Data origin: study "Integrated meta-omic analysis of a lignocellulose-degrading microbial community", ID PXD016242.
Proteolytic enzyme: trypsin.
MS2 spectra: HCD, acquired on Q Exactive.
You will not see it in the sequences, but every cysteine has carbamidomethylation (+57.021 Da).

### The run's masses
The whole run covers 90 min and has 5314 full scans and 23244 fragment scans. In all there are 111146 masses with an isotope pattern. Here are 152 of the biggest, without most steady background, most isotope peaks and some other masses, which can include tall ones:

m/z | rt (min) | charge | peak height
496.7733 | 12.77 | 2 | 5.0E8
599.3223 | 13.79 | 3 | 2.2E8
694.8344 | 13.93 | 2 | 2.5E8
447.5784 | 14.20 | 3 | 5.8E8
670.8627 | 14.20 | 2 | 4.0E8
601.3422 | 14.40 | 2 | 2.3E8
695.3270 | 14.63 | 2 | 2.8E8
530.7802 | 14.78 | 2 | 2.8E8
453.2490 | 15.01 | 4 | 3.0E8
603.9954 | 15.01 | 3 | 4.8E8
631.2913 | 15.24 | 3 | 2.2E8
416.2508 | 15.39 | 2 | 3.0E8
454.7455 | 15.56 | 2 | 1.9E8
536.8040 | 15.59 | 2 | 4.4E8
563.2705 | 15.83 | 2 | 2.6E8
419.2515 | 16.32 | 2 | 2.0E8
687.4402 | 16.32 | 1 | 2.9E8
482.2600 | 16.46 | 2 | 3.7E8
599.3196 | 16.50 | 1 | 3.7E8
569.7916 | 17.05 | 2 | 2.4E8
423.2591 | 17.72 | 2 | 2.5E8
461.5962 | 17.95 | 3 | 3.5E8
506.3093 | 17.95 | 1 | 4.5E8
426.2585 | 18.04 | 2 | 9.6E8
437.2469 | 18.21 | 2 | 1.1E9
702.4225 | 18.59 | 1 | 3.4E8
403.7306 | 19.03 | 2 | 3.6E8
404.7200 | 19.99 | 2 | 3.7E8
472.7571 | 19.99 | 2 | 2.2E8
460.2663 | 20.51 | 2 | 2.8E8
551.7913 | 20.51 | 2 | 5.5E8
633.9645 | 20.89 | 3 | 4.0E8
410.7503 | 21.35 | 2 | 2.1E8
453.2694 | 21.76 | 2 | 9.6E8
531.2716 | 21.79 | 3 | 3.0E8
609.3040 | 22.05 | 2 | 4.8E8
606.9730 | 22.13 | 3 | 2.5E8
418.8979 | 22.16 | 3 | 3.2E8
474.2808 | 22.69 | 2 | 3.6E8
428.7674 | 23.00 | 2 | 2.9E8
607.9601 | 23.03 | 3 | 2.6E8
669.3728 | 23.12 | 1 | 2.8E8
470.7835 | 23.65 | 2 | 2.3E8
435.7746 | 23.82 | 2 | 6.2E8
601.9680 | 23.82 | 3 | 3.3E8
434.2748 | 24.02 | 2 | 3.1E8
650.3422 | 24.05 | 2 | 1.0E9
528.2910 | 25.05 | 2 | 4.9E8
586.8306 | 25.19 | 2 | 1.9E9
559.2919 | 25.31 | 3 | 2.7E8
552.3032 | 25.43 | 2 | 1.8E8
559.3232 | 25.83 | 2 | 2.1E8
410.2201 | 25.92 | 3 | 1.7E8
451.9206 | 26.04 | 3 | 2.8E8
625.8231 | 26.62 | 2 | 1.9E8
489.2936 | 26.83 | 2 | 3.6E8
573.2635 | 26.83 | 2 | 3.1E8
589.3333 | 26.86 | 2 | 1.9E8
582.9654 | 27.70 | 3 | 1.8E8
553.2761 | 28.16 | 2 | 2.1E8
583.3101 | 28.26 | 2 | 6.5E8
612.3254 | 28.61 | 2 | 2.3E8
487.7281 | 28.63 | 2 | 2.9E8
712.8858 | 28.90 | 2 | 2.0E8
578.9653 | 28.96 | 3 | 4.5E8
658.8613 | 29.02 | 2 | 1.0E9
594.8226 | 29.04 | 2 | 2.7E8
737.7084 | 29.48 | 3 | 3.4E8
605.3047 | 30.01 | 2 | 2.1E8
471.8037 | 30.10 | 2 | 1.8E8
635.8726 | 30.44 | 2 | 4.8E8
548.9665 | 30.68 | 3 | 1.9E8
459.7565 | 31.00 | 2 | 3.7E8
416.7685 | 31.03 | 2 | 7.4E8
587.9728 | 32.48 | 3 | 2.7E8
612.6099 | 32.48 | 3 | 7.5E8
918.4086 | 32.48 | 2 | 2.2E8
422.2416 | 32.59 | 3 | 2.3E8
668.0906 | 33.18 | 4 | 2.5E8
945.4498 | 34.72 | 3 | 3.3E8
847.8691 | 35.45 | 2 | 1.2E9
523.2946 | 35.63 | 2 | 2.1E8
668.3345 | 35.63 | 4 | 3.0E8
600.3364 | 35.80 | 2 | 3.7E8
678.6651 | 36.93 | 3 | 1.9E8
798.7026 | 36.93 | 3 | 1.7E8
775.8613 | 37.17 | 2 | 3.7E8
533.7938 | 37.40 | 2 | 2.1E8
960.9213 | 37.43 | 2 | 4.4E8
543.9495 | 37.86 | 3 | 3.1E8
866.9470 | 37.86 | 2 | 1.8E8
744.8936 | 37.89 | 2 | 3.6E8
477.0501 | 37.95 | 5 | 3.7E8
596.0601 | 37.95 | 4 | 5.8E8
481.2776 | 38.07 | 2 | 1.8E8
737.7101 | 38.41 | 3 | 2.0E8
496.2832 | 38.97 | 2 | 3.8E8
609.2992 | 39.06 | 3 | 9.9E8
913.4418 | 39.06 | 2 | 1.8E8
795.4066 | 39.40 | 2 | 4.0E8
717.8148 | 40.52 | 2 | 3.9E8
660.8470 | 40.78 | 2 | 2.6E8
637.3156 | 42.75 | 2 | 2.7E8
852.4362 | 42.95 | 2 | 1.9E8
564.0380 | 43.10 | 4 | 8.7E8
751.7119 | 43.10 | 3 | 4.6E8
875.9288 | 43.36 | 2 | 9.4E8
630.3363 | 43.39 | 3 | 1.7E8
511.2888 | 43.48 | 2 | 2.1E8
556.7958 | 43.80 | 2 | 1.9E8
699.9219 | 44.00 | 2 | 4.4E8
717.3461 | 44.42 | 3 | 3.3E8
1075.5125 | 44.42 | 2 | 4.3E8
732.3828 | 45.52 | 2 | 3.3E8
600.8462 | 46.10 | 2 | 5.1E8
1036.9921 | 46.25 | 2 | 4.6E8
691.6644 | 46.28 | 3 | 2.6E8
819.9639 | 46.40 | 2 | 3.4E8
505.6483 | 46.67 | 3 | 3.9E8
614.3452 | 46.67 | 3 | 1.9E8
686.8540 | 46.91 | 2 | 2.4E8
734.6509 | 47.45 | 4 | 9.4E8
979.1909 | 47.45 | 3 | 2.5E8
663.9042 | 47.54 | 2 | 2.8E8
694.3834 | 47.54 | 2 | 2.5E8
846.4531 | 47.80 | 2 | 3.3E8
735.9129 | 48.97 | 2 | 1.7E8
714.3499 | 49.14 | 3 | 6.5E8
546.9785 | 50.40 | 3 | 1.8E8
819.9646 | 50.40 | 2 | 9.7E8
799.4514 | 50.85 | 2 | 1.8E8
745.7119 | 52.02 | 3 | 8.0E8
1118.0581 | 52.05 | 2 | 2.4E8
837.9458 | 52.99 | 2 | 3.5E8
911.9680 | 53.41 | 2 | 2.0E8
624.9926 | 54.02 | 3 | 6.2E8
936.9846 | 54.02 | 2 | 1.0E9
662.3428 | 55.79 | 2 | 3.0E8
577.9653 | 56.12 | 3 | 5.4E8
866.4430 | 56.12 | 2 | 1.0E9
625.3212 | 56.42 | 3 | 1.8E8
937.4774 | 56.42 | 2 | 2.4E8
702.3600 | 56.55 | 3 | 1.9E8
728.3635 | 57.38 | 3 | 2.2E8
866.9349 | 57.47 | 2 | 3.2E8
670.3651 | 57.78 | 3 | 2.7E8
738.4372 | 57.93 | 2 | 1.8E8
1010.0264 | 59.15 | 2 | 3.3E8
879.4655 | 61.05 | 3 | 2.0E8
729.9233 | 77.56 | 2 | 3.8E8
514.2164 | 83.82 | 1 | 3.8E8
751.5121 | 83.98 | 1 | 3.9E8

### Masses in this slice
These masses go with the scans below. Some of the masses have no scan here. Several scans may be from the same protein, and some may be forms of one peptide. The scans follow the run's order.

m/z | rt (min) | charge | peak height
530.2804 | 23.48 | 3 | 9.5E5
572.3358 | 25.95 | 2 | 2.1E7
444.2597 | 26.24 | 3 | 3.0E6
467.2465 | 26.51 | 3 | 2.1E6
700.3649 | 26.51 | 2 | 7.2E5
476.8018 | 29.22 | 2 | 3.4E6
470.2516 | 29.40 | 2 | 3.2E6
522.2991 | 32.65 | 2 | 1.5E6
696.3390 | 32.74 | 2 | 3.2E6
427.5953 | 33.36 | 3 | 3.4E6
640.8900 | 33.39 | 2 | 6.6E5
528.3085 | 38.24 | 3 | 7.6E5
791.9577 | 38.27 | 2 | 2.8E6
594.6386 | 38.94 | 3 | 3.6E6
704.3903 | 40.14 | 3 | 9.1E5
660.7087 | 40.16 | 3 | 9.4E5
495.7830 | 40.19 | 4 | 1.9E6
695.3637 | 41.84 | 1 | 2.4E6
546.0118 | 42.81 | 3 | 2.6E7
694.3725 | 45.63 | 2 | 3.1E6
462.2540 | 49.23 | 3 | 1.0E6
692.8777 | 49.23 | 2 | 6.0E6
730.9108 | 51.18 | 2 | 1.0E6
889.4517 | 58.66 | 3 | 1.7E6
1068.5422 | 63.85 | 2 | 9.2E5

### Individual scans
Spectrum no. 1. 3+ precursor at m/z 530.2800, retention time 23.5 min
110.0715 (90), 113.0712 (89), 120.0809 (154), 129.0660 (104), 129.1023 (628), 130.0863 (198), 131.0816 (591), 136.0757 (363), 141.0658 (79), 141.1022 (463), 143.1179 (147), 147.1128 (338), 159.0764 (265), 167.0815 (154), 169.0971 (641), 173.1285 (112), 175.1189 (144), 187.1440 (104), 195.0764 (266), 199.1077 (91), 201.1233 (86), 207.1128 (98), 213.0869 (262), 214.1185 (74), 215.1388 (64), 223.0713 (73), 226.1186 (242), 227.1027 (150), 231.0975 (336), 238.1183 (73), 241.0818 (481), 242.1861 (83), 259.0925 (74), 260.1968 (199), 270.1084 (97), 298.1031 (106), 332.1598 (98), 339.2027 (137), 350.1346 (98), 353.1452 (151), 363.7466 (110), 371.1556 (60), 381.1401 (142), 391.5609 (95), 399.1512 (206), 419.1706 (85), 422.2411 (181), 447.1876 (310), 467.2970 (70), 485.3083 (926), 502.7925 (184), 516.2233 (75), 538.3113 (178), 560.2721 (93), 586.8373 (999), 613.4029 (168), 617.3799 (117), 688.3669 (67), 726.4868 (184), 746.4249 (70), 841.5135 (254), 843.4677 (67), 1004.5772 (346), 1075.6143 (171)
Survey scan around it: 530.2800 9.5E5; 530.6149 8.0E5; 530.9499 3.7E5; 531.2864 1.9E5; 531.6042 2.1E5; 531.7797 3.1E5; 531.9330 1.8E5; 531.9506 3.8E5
Ion assignments:
129.1023	y1-H2O
130.0863	y1-NH3
131.0816	int. GT-CO
136.0757	Imm-Y
141.0658	int. GT-H2O
141.1022	int. PA-CO
147.1128	y1
159.0764	int. GT
169.0971	int. PA
199.1077	int. TP
226.1186	int. PQ
231.0975	a2
241.0818	b2-H2O
242.1861	y2-H2O
259.0925	b2
260.1968	y2
298.1031	b3-H2O
332.1598	int. PAY
339.2027	int. PQI
350.1346	int. AYD
363.7466	y6 2+
399.1512	b4-H2O
447.1876	int. PAYD
467.2970	y4-H2O
485.3083	y4
502.7925	y8 2+
538.3113	y9 2+
560.2721	int. PAYDL
586.8373	y10 2+
613.4029	y5
688.3669	int. PAYDLK
726.4868	y6
841.5135	y7
1004.5772	y8
1075.6143	y9
Likeliest peptide: EEGTPAYDLKPQIK 99%
From: Ribosomal protein uS12 methylthiotransferase RimO (rimO, A3DDZ7, Acetivibrio thermocellus)

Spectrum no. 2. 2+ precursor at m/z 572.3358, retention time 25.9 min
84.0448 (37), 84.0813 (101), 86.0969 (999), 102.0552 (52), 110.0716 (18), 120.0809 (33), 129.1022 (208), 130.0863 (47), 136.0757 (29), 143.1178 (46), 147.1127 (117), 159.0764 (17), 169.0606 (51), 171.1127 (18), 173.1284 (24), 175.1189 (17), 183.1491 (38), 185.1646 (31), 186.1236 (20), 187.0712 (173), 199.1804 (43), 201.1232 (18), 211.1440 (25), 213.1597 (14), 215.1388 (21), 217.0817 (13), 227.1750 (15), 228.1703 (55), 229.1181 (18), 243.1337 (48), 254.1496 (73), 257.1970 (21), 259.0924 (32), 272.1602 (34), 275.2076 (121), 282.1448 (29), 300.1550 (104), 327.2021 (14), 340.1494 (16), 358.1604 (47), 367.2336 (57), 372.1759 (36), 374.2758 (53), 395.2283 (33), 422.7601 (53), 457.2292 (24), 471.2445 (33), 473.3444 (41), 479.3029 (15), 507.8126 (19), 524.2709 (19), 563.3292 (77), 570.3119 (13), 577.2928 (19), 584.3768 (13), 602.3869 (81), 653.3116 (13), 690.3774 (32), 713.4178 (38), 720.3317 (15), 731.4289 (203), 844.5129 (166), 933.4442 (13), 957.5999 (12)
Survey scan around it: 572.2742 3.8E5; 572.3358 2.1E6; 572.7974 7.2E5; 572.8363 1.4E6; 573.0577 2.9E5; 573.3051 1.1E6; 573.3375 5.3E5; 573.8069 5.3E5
Ion assignments:
84.0448	Imm-E-H2O
84.0813	Imm-K-NH3
86.0969	Imm-L/I
102.0552	a1
143.1178	int. GL-CO
159.0764	a2
169.0606	b2-H2O
171.1127	int. GL
175.1189	y1
187.0712	b2
272.1602	a3
282.1448	b3-H2O
300.1550	b3
395.2283	b4-H2O
422.7601	y6 2+
479.3029	y7 2+
507.8126	y8 2+
563.3292	prec-H2O 2+
713.4178	y5-H2O
731.4289	y5
844.5129	y6
957.5999	y7
Likeliest peptide: EGLLKWIER 40%
From: RNA-metabolising metallo-beta-lactamase (Cthe_0611, A3DD17, Acetivibrio thermocellus), if the peptide is right

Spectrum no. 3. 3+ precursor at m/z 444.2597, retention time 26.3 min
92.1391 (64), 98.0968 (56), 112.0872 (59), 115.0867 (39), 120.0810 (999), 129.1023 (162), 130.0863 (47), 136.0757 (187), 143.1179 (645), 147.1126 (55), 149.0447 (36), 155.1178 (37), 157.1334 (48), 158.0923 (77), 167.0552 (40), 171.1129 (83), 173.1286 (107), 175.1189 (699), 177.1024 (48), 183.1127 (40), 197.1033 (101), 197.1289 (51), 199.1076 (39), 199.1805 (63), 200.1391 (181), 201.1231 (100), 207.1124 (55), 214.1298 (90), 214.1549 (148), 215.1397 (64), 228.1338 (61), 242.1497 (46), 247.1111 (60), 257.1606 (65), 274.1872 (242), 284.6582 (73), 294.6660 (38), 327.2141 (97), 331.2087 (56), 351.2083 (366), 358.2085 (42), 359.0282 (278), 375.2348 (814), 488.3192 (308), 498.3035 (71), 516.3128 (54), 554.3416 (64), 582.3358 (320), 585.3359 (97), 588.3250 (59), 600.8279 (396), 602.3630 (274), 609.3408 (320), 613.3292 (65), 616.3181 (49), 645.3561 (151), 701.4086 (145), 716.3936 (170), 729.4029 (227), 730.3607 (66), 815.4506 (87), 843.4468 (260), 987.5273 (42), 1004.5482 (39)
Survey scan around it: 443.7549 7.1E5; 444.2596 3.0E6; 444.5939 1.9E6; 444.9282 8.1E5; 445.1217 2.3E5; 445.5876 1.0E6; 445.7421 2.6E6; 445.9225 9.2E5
Ion assignments: no ion series assigned
Likeliest peptide: none found

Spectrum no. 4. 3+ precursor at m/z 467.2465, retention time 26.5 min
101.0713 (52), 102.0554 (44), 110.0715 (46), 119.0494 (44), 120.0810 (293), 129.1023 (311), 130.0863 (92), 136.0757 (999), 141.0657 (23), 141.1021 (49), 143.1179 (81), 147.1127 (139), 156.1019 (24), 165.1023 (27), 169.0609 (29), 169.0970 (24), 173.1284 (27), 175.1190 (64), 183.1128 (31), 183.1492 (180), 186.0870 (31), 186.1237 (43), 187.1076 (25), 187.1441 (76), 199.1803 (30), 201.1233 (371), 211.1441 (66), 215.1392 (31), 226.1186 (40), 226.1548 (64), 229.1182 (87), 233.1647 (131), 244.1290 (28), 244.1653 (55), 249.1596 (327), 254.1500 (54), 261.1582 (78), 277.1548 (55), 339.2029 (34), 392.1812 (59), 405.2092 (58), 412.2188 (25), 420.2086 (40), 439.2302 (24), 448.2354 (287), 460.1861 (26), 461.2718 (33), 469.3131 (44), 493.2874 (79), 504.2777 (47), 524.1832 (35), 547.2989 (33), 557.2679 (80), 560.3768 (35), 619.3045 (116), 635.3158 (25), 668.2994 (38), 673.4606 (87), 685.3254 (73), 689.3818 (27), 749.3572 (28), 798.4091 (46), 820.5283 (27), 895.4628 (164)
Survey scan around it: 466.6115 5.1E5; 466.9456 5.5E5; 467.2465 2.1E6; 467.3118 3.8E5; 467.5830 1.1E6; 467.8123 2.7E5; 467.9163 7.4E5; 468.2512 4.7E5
Ion assignments:
101.0713	Imm-Q
110.0715	Imm-H
129.1023	y1-H2O
130.0863	y1-NH3
136.0757	Imm-Y
147.1127	y1
183.1492	int. IP-CO
201.1233	int. LD-CO
211.1441	int. IP
229.1182	int. LD
244.1290	y2-H2O
249.1596	a2
277.1548	b2
339.2029	int. PIQ
392.1812	b3
420.2086	y4
439.2302	y8-H2O 2+
448.2354	y8 2+
547.2989	int. PIQHA
557.2679	y5
668.2994	y6-NH3
685.3254	y6
798.4091	y7
895.4628	y8
Likeliest peptide: YLDIPIQHASDK 99%
From: Ribosomal protein uS12 methylthiotransferase RimO (rimO, A3DDZ7, Acetivibrio thermocellus)

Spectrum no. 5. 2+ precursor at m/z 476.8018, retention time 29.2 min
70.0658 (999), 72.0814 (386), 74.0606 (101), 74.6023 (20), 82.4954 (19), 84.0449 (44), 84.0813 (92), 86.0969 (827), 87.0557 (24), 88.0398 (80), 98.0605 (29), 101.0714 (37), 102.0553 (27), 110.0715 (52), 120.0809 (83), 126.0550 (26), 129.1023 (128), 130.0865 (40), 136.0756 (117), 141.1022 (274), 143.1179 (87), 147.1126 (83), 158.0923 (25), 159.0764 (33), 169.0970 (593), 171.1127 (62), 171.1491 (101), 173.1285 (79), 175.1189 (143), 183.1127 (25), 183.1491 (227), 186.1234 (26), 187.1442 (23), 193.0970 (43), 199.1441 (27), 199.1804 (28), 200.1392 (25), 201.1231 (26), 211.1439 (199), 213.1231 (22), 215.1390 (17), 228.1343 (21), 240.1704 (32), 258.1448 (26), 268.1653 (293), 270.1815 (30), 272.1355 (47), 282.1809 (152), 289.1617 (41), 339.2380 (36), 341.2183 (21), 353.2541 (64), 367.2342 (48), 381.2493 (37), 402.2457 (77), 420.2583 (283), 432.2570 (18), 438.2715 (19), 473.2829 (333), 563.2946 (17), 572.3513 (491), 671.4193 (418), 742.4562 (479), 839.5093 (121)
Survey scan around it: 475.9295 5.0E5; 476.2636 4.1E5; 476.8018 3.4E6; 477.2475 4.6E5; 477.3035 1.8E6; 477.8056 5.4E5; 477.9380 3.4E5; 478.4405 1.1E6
Ion assignments:
70.0658	Imm-P
72.0814	Imm-V
86.0969	Imm-L/I
87.0557	Imm-N
141.1022	int. PA-CO
143.1179	int. AV-CO
158.0923	y1-NH3
169.0970	int. PA
171.1127	int. AV
171.1491	int. VV-CO
175.1189	y1
183.1491	a2
199.1441	int. VV
200.1392	int. IN-CO
211.1439	b2
228.1343	int. IN
268.1653	int. PAV
270.1815	int. AVV
272.1355	y2-NH3
282.1809	b3
289.1617	y2
341.2183	int. AVVA
353.2541	a4
367.2342	int. PAVV
381.2493	b4
402.2457	y3
420.2583	y8 2+
438.2715	int. PAVVA
473.2829	y4
572.3513	y5
671.4193	y6
742.4562	y7
839.5093	y8
Likeliest peptide: LPAVVAINR 99%
From: Formate--tetrahydrofolate ligase (fhs2, F4LTH5, Tepidanaerobacter acetatoxydans)

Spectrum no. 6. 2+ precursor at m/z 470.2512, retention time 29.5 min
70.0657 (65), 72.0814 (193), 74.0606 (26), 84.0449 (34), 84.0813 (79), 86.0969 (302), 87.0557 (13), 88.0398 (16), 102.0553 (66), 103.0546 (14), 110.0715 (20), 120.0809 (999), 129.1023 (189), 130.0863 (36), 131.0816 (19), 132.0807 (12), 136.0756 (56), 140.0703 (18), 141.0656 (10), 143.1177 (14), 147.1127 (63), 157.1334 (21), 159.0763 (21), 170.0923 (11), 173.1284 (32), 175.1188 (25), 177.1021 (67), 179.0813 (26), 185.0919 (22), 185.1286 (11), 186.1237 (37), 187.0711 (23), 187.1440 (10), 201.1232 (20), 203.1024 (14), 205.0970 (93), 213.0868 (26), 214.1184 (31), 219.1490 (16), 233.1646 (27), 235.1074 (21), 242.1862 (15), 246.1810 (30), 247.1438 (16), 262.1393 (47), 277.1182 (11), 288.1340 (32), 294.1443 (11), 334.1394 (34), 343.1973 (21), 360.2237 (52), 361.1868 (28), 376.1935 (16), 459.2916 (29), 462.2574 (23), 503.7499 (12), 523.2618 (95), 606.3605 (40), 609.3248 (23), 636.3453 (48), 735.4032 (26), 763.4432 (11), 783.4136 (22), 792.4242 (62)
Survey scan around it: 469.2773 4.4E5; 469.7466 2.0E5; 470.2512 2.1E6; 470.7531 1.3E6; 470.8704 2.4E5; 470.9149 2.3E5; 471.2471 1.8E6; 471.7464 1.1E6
Ion assignments:
72.0814	Imm-V
84.0449	Imm-E-H2O
84.0813	Imm-K-NH3
87.0557	Imm-N
102.0553	Imm-E
120.0809	Imm-F
129.1023	y1-H2O
130.0863	y1-NH3
147.1127	y1
177.1021	a2
186.1237	int. VN-CO
187.0711	int. GE
205.0970	b2
214.1184	int. VN
219.1490	int. FV-CO
246.1810	y2
247.1438	int. FV
277.1182	int. EF
334.1394	b3
343.1973	y3-NH3
360.2237	y3
361.1868	int. FVN
459.2916	y4
606.3605	y5
735.4032	y6
792.4242	y7
Likeliest peptide: FGEFVNVK 99%
From: Ribosomal protein uS12 methylthiotransferase RimO (rimO, A3DDZ7, Acetivibrio thermocellus)
Looks chimeric with: GTFIFNSR/2 at m/z 471.25, with b2 159.0763, y1 175.1188, y3 376.1935, y4 523.2618, y5 636.3453, y6 783.4136

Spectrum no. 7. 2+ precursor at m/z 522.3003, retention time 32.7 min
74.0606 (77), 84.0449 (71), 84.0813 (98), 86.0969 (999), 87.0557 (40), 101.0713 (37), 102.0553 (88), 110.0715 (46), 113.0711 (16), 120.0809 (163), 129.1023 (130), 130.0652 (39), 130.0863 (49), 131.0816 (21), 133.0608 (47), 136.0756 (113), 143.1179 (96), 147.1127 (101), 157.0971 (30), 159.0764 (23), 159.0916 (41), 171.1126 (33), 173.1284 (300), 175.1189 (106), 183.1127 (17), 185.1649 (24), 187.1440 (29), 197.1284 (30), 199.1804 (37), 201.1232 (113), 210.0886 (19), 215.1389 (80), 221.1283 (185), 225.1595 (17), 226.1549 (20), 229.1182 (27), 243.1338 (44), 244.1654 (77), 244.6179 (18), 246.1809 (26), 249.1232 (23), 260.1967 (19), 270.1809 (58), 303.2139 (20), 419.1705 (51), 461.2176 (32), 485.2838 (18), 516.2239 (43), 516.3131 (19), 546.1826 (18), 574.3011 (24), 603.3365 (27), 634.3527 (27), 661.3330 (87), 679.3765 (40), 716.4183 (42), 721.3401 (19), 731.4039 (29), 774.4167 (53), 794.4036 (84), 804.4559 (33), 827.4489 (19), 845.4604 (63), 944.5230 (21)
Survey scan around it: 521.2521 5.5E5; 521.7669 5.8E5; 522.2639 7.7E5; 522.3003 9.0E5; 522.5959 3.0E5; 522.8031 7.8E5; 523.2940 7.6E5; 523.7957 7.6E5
Ion assignments:
84.0813	Imm-K-NH3
86.0969	Imm-L/I
129.1023	a2
130.0863	y1-NH3
147.1127	y1
157.0971	b2
226.1549	y2-H2O
244.1654	y2
270.1809	b3
461.2176	y4
574.3011	y5
661.3330	y6
774.4167	y7
944.5230	y9
Likeliest peptide: VGIISLGCPK 99%
From: Ribosomal protein uS12 methylthiotransferase RimO (rimO, A3DDZ7, Acetivibrio thermocellus)

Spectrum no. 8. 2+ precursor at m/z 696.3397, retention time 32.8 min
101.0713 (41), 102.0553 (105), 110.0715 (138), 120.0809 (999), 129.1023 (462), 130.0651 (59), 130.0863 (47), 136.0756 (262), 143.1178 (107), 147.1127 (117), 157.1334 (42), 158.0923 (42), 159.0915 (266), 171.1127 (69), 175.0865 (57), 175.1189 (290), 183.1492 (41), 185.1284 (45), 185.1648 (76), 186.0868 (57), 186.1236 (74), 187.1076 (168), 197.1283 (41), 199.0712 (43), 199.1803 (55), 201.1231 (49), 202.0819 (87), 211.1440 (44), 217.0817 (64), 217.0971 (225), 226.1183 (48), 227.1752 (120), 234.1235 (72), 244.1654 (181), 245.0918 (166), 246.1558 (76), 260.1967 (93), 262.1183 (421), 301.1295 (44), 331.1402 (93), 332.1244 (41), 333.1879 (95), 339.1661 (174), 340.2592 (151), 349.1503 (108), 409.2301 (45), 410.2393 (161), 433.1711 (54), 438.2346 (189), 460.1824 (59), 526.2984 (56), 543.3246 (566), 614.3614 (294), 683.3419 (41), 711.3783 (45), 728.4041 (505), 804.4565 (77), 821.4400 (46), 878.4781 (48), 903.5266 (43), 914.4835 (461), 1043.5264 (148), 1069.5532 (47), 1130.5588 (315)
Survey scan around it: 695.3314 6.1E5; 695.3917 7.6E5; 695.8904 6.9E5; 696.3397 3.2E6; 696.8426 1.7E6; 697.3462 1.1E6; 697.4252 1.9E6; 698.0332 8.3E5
Ion assignments:
102.0553	Imm-E
120.0809	Imm-F
158.0923	y1-NH3
159.0915	Imm-W
175.1189	y1
183.1492	int. PL-CO
186.0868	int. NA
199.0712	int. SE-H2O
201.1231	int. LS
202.0819	int. NS
211.1440	int. PL
217.0817	int. SE
234.1235	a2
245.0918	b2-NH3
246.1558	y2
262.1183	b2
301.1295	int. WN
331.1402	b3-H2O
332.1244	b3-NH3
333.1879	y3
349.1503	b3
460.1824	b4-H2O
526.2984	y5-NH3
543.3246	y5
614.3614	y6
711.3783	y7-NH3
728.4041	y7
914.4835	y8
1043.5264	y9
1130.5588	y10
Likeliest peptide: FNSEWNAPLSAR 99%
From: Tyrosine--tRNA ligase (tyrS, B5Y9R1, Coprothermobacter proteolyticus)

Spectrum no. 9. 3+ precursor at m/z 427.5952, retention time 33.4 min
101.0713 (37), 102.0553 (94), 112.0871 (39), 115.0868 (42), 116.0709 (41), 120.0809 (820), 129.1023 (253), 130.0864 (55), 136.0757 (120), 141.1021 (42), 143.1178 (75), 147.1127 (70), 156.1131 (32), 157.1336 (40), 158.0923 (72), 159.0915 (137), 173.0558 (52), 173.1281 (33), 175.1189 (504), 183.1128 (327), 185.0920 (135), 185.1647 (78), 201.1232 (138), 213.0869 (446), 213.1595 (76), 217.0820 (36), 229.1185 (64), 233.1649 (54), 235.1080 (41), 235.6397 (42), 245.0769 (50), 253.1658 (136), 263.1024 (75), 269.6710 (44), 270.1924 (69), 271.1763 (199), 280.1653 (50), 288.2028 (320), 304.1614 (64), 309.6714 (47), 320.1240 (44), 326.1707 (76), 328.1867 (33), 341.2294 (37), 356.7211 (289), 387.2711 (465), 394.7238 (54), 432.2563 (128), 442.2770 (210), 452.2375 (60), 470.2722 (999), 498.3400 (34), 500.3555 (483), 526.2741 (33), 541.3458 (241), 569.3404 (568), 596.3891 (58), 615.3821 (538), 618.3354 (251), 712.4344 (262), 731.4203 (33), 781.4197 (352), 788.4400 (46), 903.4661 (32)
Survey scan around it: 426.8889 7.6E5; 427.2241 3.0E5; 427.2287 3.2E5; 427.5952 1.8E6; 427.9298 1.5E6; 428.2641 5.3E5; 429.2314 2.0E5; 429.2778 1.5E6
Ion assignments:
102.0553	Imm-E
112.0871	Imm-R-NH3
158.0923	y1-NH3
175.1189	y1
185.0920	int. PD-CO
185.1647	int. IV-CO
213.0869	int. PD
213.1595	int. IV
235.6397	b4 2+
253.1658	b2-NH3
270.1924	b2
271.1763	y2-NH3
288.2028	y2
326.1707	int. EVP
328.1867	int. DIV
341.2294	b3
356.7211	y6 2+
387.2711	y3
442.2770	a4
470.2722	b4
500.3555	y4
541.3458	a5
569.3404	b5
615.3821	y5
712.4344	y6
781.4197	b7
Likeliest peptide: LRAEVPDIVLR 99%
From: Ribosomal protein uS12 methylthiotransferase RimO (rimO, A3DDZ7, Acetivibrio thermocellus)
Looks chimeric with: EVFDGIWKER/3 at m/z 426.89, with b2 229.1185, y2 304.1614, y3 432.2563, y4 618.3354, y5 731.4203, y6 788.4400, y7 903.4661

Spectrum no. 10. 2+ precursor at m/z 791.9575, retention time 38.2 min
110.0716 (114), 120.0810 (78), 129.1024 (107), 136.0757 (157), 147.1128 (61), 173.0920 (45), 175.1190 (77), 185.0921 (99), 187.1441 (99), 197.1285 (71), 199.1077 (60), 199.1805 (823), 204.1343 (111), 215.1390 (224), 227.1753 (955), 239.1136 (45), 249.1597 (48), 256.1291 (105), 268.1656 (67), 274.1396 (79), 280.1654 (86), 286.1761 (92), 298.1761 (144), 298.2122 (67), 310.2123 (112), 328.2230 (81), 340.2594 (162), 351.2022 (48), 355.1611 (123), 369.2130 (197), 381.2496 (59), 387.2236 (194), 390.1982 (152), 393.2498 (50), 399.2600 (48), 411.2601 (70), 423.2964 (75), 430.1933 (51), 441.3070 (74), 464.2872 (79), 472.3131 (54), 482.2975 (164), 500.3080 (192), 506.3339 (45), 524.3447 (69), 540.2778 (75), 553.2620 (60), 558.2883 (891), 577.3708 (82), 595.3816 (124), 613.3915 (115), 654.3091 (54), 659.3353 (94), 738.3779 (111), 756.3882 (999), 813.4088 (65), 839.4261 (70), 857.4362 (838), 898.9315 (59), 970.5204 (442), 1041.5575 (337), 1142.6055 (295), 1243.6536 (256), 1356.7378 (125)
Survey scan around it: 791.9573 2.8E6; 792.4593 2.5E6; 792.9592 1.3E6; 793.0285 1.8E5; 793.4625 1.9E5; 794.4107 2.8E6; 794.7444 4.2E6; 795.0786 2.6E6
Ion assignments:
129.1024	y1-H2O
147.1128	y1
173.0920	int. TA
187.1441	int. LT-CO
197.1285	int. LT-H2O
199.1077	int. TP
199.1805	a2
204.1343	y2
215.1390	int. LT
227.1753	b2
256.1291	int. TTA-H2O
268.1656	int. TAI-H2O
274.1396	int. TTA
286.1761	int. TAI
310.2123	int. ILT-H2O
328.2230	int. ILT
340.2594	b3
355.1611	int. PAGE
387.2236	int. LTTA
390.1982	y4
423.2964	b4-H2O
441.3070	b4
524.3447	b5-H2O
540.2778	y6-H2O
553.2620	int. PTPAGE
558.2883	y6
595.3816	b6-H2O
613.3915	b6
659.3353	y7
738.3779	y8-H2O
756.3882	y8
839.4261	y9-H2O
857.4362	y9
970.5204	y10
1041.5575	y11
1142.6055	y12
1243.6536	y13
1356.7378	y14
Likeliest peptide: LILTTAITPTPAGEGK 99%
From: Formate--tetrahydrofolate ligase (fhs2, F4LTH5, Tepidanaerobacter acetatoxydans)

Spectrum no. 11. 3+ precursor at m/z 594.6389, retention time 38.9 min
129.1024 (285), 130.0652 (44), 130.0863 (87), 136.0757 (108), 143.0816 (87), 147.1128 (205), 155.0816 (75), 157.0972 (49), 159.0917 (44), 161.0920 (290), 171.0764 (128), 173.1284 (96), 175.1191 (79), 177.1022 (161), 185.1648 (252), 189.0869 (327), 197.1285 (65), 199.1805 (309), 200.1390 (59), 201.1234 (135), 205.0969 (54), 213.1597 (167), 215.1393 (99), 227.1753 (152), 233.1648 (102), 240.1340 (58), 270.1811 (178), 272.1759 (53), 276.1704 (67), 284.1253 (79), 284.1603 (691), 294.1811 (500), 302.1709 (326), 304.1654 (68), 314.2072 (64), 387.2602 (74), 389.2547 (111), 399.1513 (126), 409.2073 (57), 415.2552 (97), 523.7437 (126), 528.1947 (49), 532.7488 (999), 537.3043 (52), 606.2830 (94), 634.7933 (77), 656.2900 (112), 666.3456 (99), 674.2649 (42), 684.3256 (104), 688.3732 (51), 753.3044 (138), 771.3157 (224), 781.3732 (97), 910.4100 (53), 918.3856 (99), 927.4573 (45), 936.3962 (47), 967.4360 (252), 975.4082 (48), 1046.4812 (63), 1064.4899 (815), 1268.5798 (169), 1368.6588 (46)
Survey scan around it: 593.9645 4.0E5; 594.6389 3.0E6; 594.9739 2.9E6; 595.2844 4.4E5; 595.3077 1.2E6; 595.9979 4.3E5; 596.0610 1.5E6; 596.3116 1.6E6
Ion assignments:
129.1024	y1-H2O
130.0863	y1-NH3
147.1128	y1
155.0816	int. PG
157.0972	int. VG
161.0920	a2
171.0764	b2-H2O
173.1284	int. SL-CO
177.1022	int. GF-CO
185.1648	int. IV-CO
189.0869	b2
199.1805	int. LI-CO
201.1234	int. SL
205.0969	int. GF
213.1597	int. IV
227.1753	int. LI
270.1811	int. IVG
276.1704	y2-H2O
284.1253	int. PGE
284.1603	b3-H2O
294.1811	y2
302.1709	b3
304.1654	int. VGF
314.2072	int. SLI
387.2602	a4
399.1513	int. PGED
409.2073	y3
415.2552	b4
523.7437	y9-H2O 2+
528.1947	int. PGEDE
532.7488	y9 2+
537.3043	y4
606.2830	y10 2+
634.7933	y11 2+
656.2900	int. PGEDEK
666.3456	y5
684.3256	y12 2+
781.3732	y6
910.4100	y7
967.4360	y8
1046.4812	y9-H2O
1064.4899	y9
1268.5798	y11
Likeliest peptide: TSLIVGFPGEDEKDFK 99%
From: Ribosomal protein uS12 methylthiotransferase RimO (rimO, A3DDZ7, Acetivibrio thermocellus)

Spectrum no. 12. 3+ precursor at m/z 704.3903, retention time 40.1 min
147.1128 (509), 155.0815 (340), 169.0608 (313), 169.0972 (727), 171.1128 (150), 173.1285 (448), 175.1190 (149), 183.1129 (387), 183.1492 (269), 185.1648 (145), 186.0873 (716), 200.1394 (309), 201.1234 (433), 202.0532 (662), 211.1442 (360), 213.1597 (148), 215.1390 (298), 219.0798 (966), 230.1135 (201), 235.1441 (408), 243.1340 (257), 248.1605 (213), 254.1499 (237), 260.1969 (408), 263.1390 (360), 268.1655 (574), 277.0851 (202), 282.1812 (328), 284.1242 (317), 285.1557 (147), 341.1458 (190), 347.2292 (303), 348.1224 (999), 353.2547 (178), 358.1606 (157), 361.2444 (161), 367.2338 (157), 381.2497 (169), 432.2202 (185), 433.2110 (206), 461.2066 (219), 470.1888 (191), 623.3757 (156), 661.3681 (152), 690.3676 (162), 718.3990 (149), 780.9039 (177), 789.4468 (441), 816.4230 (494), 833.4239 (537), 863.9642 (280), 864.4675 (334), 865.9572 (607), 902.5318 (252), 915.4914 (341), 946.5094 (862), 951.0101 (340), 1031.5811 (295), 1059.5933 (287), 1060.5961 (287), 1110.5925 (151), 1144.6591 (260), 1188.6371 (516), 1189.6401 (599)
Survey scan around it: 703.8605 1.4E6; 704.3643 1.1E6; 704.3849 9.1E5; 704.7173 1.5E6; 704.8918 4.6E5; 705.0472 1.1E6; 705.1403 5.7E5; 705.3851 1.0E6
Against scan 5, this peptide measures about 1158.56 Da heavier. Shared peaks include that scan's b2, b3 and b4.
Ion assignments:
147.1128	y1
183.1492	a2
211.1442	b2
260.1969	y2
282.1812	b3
353.2547	a4
381.2497	b4
690.3676	y6
780.9039	y13 2+
816.4230	y14 2+
865.9572	y15 2+
915.4914	y16 2+
951.0101	y17 2+
Likeliest peptide: LPAVVAINRFPQDTEAELK 90%
From: Formate--tetrahydrofolate ligase (fhs2, F4LTH5, Tepidanaerobacter acetatoxydans)
Looks chimeric with: AM(ox)EIIDELETVK/2 at m/z 703.86, with b2 219.0798, y3 347.2292, b3 348.1224, b4 461.2066, y6 718.3990, y7 833.4239, y8 946.5094, y9 1059.5933, y10 1188.6371

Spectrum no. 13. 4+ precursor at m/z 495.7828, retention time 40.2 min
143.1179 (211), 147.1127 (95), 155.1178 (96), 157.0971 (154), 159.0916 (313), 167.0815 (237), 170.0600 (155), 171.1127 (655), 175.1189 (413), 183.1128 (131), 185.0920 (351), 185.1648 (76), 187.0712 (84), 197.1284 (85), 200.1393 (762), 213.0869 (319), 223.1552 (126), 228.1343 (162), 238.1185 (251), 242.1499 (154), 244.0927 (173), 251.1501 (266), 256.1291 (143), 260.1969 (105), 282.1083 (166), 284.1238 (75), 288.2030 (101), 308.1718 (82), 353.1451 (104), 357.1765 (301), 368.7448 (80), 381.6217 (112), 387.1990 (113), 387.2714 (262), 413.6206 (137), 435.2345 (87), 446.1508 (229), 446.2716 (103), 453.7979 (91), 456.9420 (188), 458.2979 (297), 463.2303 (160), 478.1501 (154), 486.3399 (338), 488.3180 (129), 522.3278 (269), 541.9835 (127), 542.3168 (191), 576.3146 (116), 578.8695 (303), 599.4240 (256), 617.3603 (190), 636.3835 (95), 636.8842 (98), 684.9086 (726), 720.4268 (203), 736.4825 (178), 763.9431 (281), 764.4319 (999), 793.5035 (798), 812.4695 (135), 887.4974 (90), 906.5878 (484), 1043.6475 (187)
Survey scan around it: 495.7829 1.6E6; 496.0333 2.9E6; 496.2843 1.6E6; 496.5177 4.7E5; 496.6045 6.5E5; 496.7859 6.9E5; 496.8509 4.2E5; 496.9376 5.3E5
Ion assignments:
143.1179	a2
157.0971	int. PS-CO
167.0815	int. PS-H2O
171.1127	b2
175.1189	y1
185.0920	int. PS
187.0712	int. AD
213.0869	int. DP
223.1552	int. LH-CO
238.1185	int. PSA-H2O
242.1499	b3
244.0927	int. GAD
251.1501	int. LH
256.1291	int. PSA
284.1238	int. ADP
288.2030	y2
308.1718	int. HLG
357.1765	b4
368.7448	y6 2+
387.2714	y3
453.7979	y8 2+
456.9420	y12 3+
463.2303	int. PDLH
486.3399	y4
522.3278	y9 2+
541.9835	y15 3+
542.3168	y15 3+ M+1
576.3146	int. PDLHL
578.8695	y10 2+
599.4240	y5
636.3835	y11 2+
636.8842	y11 2+ M+1
684.9086	y12 2+
720.4268	y13 2+
736.4825	y6
763.9431	y14 2+
793.5035	y7
812.4695	y15 2+
906.5878	y8
1043.6475	y9
Likeliest peptide: LGADPSAPDLHLGHLVVLR 99%
From: Tyrosine--tRNA ligase (tyrS, B5Y9R1, Coprothermobacter proteolyticus)

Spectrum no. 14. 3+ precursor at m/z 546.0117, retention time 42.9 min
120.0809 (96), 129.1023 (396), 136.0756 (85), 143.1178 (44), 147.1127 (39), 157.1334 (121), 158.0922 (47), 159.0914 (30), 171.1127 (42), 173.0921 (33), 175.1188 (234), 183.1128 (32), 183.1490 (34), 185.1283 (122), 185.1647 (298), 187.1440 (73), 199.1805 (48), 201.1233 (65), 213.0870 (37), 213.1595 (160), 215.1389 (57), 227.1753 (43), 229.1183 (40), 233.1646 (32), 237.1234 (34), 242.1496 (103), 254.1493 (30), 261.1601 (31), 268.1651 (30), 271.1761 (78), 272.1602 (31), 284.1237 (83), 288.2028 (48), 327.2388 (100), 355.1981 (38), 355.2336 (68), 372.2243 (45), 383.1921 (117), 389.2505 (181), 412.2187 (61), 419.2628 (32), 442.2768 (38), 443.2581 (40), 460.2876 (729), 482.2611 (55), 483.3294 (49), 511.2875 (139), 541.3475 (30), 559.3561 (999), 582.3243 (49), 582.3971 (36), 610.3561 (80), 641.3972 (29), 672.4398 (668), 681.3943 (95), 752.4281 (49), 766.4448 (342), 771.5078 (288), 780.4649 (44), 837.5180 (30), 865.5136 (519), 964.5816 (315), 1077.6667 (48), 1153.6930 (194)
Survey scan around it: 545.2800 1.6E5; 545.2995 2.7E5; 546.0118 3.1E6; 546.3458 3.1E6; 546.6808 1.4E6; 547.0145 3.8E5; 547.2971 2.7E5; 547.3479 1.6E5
Ion assignments:
143.1178	int. GL-CO
157.1334	a2
158.0922	y1-NH3
171.1127	int. GL
173.0921	int. AT
175.1188	y1
183.1128	int. TV-H2O
185.1283	b2
185.1647	int. VI-CO
201.1233	int. TV
213.0870	int. PD
213.1595	int. VI
233.1646	b5-H2O 2+
242.1496	b3
254.1493	int. ATV-H2O
271.1761	y5-H2O 2+
272.1602	int. ATV
284.1237	int. PDA
327.2388	a4
355.2336	b4
383.1921	int. PDAV
412.2187	int. KPDA
483.3294	b5
541.3475	y5-H2O
559.3561	y5
641.3972	y12 2+
766.4448	b8
771.5078	y7
837.5180	a9
865.5136	b9
1077.6667	b11
1153.6930	y11
Likeliest peptide: LAGLKPDAVIVIATVR 50%; else LAGLKPDAVIIVATVR 25%
These differ by one swap of neighbours.

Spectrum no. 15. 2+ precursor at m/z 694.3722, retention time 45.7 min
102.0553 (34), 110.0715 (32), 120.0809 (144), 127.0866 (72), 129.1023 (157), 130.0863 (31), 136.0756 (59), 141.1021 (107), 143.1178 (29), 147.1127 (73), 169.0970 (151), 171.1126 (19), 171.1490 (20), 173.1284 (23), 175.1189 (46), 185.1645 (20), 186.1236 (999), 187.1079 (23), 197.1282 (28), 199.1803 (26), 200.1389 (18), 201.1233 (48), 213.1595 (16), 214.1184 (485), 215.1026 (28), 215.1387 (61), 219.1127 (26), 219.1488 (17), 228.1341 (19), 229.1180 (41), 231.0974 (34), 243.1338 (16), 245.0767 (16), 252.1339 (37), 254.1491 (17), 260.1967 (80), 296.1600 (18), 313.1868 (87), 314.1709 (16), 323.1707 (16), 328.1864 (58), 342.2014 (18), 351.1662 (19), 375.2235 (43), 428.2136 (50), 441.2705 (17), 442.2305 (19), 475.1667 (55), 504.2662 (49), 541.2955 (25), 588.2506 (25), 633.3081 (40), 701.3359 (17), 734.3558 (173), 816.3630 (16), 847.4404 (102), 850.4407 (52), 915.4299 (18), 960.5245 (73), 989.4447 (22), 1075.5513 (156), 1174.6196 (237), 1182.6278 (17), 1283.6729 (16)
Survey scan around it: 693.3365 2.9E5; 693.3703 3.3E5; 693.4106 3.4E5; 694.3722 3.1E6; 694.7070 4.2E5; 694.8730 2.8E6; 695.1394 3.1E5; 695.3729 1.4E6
Ion assignments:
102.0553	Imm-E
129.1023	y1-H2O
130.0863	y1-NH3
147.1127	y1
186.1236	a2
187.1079	int. VD-CO
197.1282	int. IT-H2O
201.1233	int. DL-CO
214.1184	b2
215.1026	int. VD
215.1387	int. IT
229.1180	int. DL
231.0974	int. TE
245.0767	int. ED
260.1967	y2
296.1600	b3-NH3
313.1868	b3
314.1709	int. VVD
328.1864	int. VDL
342.2014	int. DLI
375.2235	y3
428.2136	b4
441.2705	int. VDLI
475.1667	int. TEED
504.2662	y4
541.2955	b5
633.3081	y5
734.3558	y6
847.4404	y7
960.5245	y8
1075.5513	y9
1174.6196	y10
Likeliest peptide: NVVDLITEEDLK 99%
From: Tyrosine--tRNA ligase (tyrS, B5Y9R1, Coprothermobacter proteolyticus)

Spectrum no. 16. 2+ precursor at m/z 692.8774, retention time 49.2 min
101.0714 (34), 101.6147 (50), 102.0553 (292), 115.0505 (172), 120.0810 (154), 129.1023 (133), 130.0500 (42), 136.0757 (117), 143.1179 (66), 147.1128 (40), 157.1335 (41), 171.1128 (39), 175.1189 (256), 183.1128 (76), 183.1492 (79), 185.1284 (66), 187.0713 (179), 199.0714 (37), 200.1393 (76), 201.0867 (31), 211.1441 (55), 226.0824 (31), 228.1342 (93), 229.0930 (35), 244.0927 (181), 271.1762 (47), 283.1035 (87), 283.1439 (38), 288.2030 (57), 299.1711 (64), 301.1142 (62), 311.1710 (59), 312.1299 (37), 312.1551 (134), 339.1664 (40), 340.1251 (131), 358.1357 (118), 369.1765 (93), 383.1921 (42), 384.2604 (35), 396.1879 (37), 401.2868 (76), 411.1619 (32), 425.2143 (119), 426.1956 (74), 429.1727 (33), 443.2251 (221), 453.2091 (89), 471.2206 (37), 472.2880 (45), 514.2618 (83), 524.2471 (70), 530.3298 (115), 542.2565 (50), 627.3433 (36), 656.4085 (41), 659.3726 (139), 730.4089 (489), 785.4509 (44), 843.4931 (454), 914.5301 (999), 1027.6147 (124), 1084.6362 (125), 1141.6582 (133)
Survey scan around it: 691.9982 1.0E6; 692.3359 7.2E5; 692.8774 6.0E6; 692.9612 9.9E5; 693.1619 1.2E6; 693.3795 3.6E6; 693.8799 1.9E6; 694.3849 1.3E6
Ion assignments:
102.0553	Imm-E
115.0505	b2
143.1179	int. GI-CO
157.1335	int. IA-CO
171.1128	int. GI
175.1189	y1
185.1284	int. IA
187.0713	int. GE
201.0867	int. AE
226.0824	b3-H2O
228.1342	int. GGI
244.0927	b3
271.1762	y2-NH3
283.1035	b4-H2O
288.2030	y2
299.1711	int. GGIA
301.1142	b4
340.1251	b5-H2O
358.1357	b5
384.2604	y3-NH3
401.2868	y3
443.2251	a6
453.2091	b6-H2O
471.2206	b6
514.2618	a7
524.2471	b7-H2O
530.3298	y4
542.2565	b7
627.3433	y12-NH3 2+
659.3726	y5
730.4089	y6
843.4931	y7
914.5301	y8
1027.6147	y9
1084.6362	y10
1141.6582	y11
Likeliest peptide: GGEGGIALAEELIR 99%
From: Formate--tetrahydrofolate ligase (fhs2, F4LTH5, Tepidanaerobacter acetatoxydans)

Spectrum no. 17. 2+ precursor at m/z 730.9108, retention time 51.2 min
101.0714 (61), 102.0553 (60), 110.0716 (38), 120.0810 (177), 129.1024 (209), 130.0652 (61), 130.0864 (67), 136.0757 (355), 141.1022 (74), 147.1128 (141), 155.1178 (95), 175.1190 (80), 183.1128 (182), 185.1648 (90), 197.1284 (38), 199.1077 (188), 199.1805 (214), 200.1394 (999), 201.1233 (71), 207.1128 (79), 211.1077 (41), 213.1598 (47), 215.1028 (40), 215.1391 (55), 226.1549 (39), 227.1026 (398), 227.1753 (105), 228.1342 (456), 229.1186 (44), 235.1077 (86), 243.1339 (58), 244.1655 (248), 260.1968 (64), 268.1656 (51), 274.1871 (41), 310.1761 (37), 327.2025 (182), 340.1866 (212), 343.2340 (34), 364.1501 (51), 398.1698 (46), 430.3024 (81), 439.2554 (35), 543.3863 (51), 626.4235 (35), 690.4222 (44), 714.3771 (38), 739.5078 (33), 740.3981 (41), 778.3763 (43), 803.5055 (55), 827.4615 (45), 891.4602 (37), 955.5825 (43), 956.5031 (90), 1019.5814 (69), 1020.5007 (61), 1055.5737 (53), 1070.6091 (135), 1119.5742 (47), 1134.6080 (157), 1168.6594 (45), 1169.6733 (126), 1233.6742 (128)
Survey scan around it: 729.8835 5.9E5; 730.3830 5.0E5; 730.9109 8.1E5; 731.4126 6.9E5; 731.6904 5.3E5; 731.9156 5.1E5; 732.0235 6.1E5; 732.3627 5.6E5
Ion assignments:
102.0553	Imm-E
129.1024	y1-H2O
130.0864	y1-NH3
147.1128	y1
200.1394	a2
211.1077	b2-NH3
228.1342	b2
260.1968	y2
310.1761	b3-NH3
327.2025	b3
430.3024	y4
543.3863	y5
626.4235	y6-CH4SO
690.4222	y6
739.5078	y7-CH4SO
803.5055	y7
955.5825	y9-CH4SO
1019.5814	y9
1070.6091	y10-CH4SO
1134.6080	y10
1169.6733	y11-CH4SO
1233.6742	y11
Likeliest peptide: NLVDSEIM(ox)LGLLK 99%
From: Ribosomal protein uS12 methylthiotransferase RimO (rimO, A3DDZ7, Acetivibrio thermocellus)

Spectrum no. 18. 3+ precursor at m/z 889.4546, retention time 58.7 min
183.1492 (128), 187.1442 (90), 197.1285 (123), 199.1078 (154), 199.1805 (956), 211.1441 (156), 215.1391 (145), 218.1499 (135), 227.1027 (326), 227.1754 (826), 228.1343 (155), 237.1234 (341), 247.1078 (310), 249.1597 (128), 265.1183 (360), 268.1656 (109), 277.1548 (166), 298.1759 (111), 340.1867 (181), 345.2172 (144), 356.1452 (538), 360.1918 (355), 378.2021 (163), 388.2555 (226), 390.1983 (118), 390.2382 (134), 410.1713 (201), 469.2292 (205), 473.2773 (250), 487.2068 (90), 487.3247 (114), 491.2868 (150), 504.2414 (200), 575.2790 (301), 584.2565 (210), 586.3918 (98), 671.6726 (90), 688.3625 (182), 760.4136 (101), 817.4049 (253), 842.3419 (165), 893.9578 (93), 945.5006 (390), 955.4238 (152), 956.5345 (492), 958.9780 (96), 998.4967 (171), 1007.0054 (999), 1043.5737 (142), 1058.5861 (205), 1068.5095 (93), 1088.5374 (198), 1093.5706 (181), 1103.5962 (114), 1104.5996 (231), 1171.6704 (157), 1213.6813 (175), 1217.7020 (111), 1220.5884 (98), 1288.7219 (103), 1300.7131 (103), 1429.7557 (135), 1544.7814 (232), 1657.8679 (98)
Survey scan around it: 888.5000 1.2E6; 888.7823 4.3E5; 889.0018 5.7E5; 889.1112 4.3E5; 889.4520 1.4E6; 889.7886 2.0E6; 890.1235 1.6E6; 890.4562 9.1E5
Ion assignments:
199.1078	int. PE-CO
199.1805	a2
227.1027	int. PE
227.1754	b2
237.1234	int. YT-CO
247.1078	int. YT-H2O
249.1597	int. LY-CO
265.1183	int. YT
277.1548	int. LY
356.1452	int. PEE
360.1918	int. LYT-H2O
378.2021	int. LYT
390.1983	y3
390.2382	b3
469.2292	int. PEEI
473.2773	b4-H2O
487.2068	int. EEID
491.2868	b4
504.2414	y4
575.2790	y5
584.2565	int. PEEID
688.3625	y6
817.4049	y7
893.9578	y15 2+
945.5006	y8
998.4967	y17-NH3 2+
1007.0054	y17 2+
1058.5861	y9
1088.5374	y18 2+
1171.6704	y10
1220.5884	y20 2+
1300.7131	y11
1429.7557	y12
1544.7814	y13
1657.8679	y14
Likeliest peptide: LLYTYPEEIDEELIKEIANNEK 99%
From: Ribosomal protein uS12 methylthiotransferase RimO (rimO, A3DDZ7, Acetivibrio thermocellus)

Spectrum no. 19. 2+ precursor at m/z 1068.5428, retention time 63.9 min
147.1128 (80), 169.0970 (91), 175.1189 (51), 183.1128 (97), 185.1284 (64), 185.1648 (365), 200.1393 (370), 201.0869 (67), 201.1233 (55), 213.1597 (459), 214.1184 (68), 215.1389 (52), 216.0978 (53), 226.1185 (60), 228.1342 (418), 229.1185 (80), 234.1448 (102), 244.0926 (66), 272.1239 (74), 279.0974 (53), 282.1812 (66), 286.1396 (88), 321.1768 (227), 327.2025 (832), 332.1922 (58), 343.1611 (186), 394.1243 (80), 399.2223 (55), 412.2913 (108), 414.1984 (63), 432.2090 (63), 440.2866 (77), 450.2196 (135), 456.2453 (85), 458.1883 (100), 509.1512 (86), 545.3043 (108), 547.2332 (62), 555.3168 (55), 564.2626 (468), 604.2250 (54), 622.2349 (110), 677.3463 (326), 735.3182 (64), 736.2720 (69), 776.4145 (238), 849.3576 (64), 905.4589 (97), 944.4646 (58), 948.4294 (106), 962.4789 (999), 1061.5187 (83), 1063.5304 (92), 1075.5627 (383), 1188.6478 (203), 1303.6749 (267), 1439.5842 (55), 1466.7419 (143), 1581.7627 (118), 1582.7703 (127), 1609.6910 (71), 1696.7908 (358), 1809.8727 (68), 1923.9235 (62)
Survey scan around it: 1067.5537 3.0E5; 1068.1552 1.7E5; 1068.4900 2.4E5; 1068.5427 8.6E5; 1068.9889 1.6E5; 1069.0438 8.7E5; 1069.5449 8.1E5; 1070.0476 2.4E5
Ion assignments:
147.1128	y1
185.1648	a2
200.1393	int. LN-CO
201.1233	int. ID-CO
213.1597	b2
216.0978	int. NE-CO
228.1342	int. LN
229.1185	int. ID
234.1448	y2
244.0926	int. NE
279.0974	int. DY
286.1396	int. GEV
321.1768	y3
327.2025	b3
343.1611	int. NID
394.1243	int. DDY
399.2223	int. DLIG
412.2913	a4
432.2090	y4-H2O
440.2866	b4
450.2196	y4
456.2453	int. LNID
458.1883	int. NIDD
509.1512	int. DDYD
547.2332	y5-NH3
555.3168	b5
564.2626	y5
677.3463	y6
776.4145	y7
905.4589	y8
944.4646	y9-H2O
948.4294	b8
962.4789	y9
1061.5187	b9
1075.5627	y10
1188.6478	y11
1303.6749	y12
1466.7419	y13
1581.7627	y14
1582.7703	y14 M+1
1696.7908	y15
1809.8727	y16
1923.9235	y17
Likeliest peptide: VLNIDDYDLIGEVINESSK 99%
From: Ribosomal protein uS12 methylthiotransferase RimO (rimO, A3DDZ7, Acetivibrio thermocellus)

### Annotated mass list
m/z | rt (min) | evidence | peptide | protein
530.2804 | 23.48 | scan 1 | EEGTPAYDLKPQIK | rimO
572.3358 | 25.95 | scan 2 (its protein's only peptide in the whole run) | EGLLKWIER (only a guess) | RNA-metabolising metallo-beta-lactamase (A3DD17), if the peptide is right (rests on one peptide)
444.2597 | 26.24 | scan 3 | unknown | -
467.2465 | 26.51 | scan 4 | YLDIPIQHASDK | rimO
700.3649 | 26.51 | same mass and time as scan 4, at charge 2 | YLDIPIQHASDK | rimO
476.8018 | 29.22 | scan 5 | LPAVVAINR | fhs2
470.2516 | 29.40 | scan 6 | FGEFVNVK | rimO
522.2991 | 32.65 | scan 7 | VGIISLGCPK | rimO
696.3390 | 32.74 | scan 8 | FNSEWNAPLSAR | tyrS
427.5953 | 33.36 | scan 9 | LRAEVPDIVLR | rimO
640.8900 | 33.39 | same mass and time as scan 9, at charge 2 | LRAEVPDIVLR | rimO
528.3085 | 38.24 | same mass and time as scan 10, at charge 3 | LILTTAITPTPAGEGK | fhs2
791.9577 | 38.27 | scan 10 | LILTTAITPTPAGEGK | fhs2
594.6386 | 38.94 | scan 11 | TSLIVGFPGEDEKDFK | rimO
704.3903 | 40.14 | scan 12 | LPAVVAINRFPQDTEAELK | fhs2
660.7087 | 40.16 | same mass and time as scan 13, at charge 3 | LGADPSAPDLHLGHLVVLR | tyrS
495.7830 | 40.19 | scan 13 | LGADPSAPDLHLGHLVVLR | tyrS
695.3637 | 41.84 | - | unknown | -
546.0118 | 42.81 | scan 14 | LAGLKPDAVIVIATVR (uncertain) | -
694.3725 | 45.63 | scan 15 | NVVDLITEEDLK | tyrS
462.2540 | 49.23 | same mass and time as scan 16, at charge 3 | GGEGGIALAEELIR | fhs2
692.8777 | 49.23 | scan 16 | GGEGGIALAEELIR | fhs2
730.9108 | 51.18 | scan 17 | NLVDSEIM(ox)LGLLK | rimO
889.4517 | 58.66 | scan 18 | LLYTYPEEIDEELIKEIANNEK | rimO
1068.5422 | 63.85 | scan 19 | VLNIDDYDLIGEVINESSK | rimO

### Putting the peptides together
- Scans 1, 4, 6, 7, 9, 11, 17, 18 and 19: 9 peptides of Ribosomal protein uS12 methylthiotransferase RimO (rimO, A3DDZ7, Acetivibrio thermocellus). These scans cover residues 5-27, 239-260, 264-275, 296-322, 344-357 and 427-453 of its 453 residues.
- Scans 5, 10, 12 and 16: 4 peptides of Formate--tetrahydrofolate ligase (fhs2, F4LTH5, Tepidanaerobacter acetatoxydans). These scans cover residues 57-72, 374-392 and 414-427 of its 561 residues.
- Scans 8, 13 and 15: 3 peptides of Tyrosine--tRNA ligase (tyrS, B5Y9R1, Coprothermobacter proteolyticus). These scans cover residues 13-24, 41-59 and 124-135 of its 398 residues.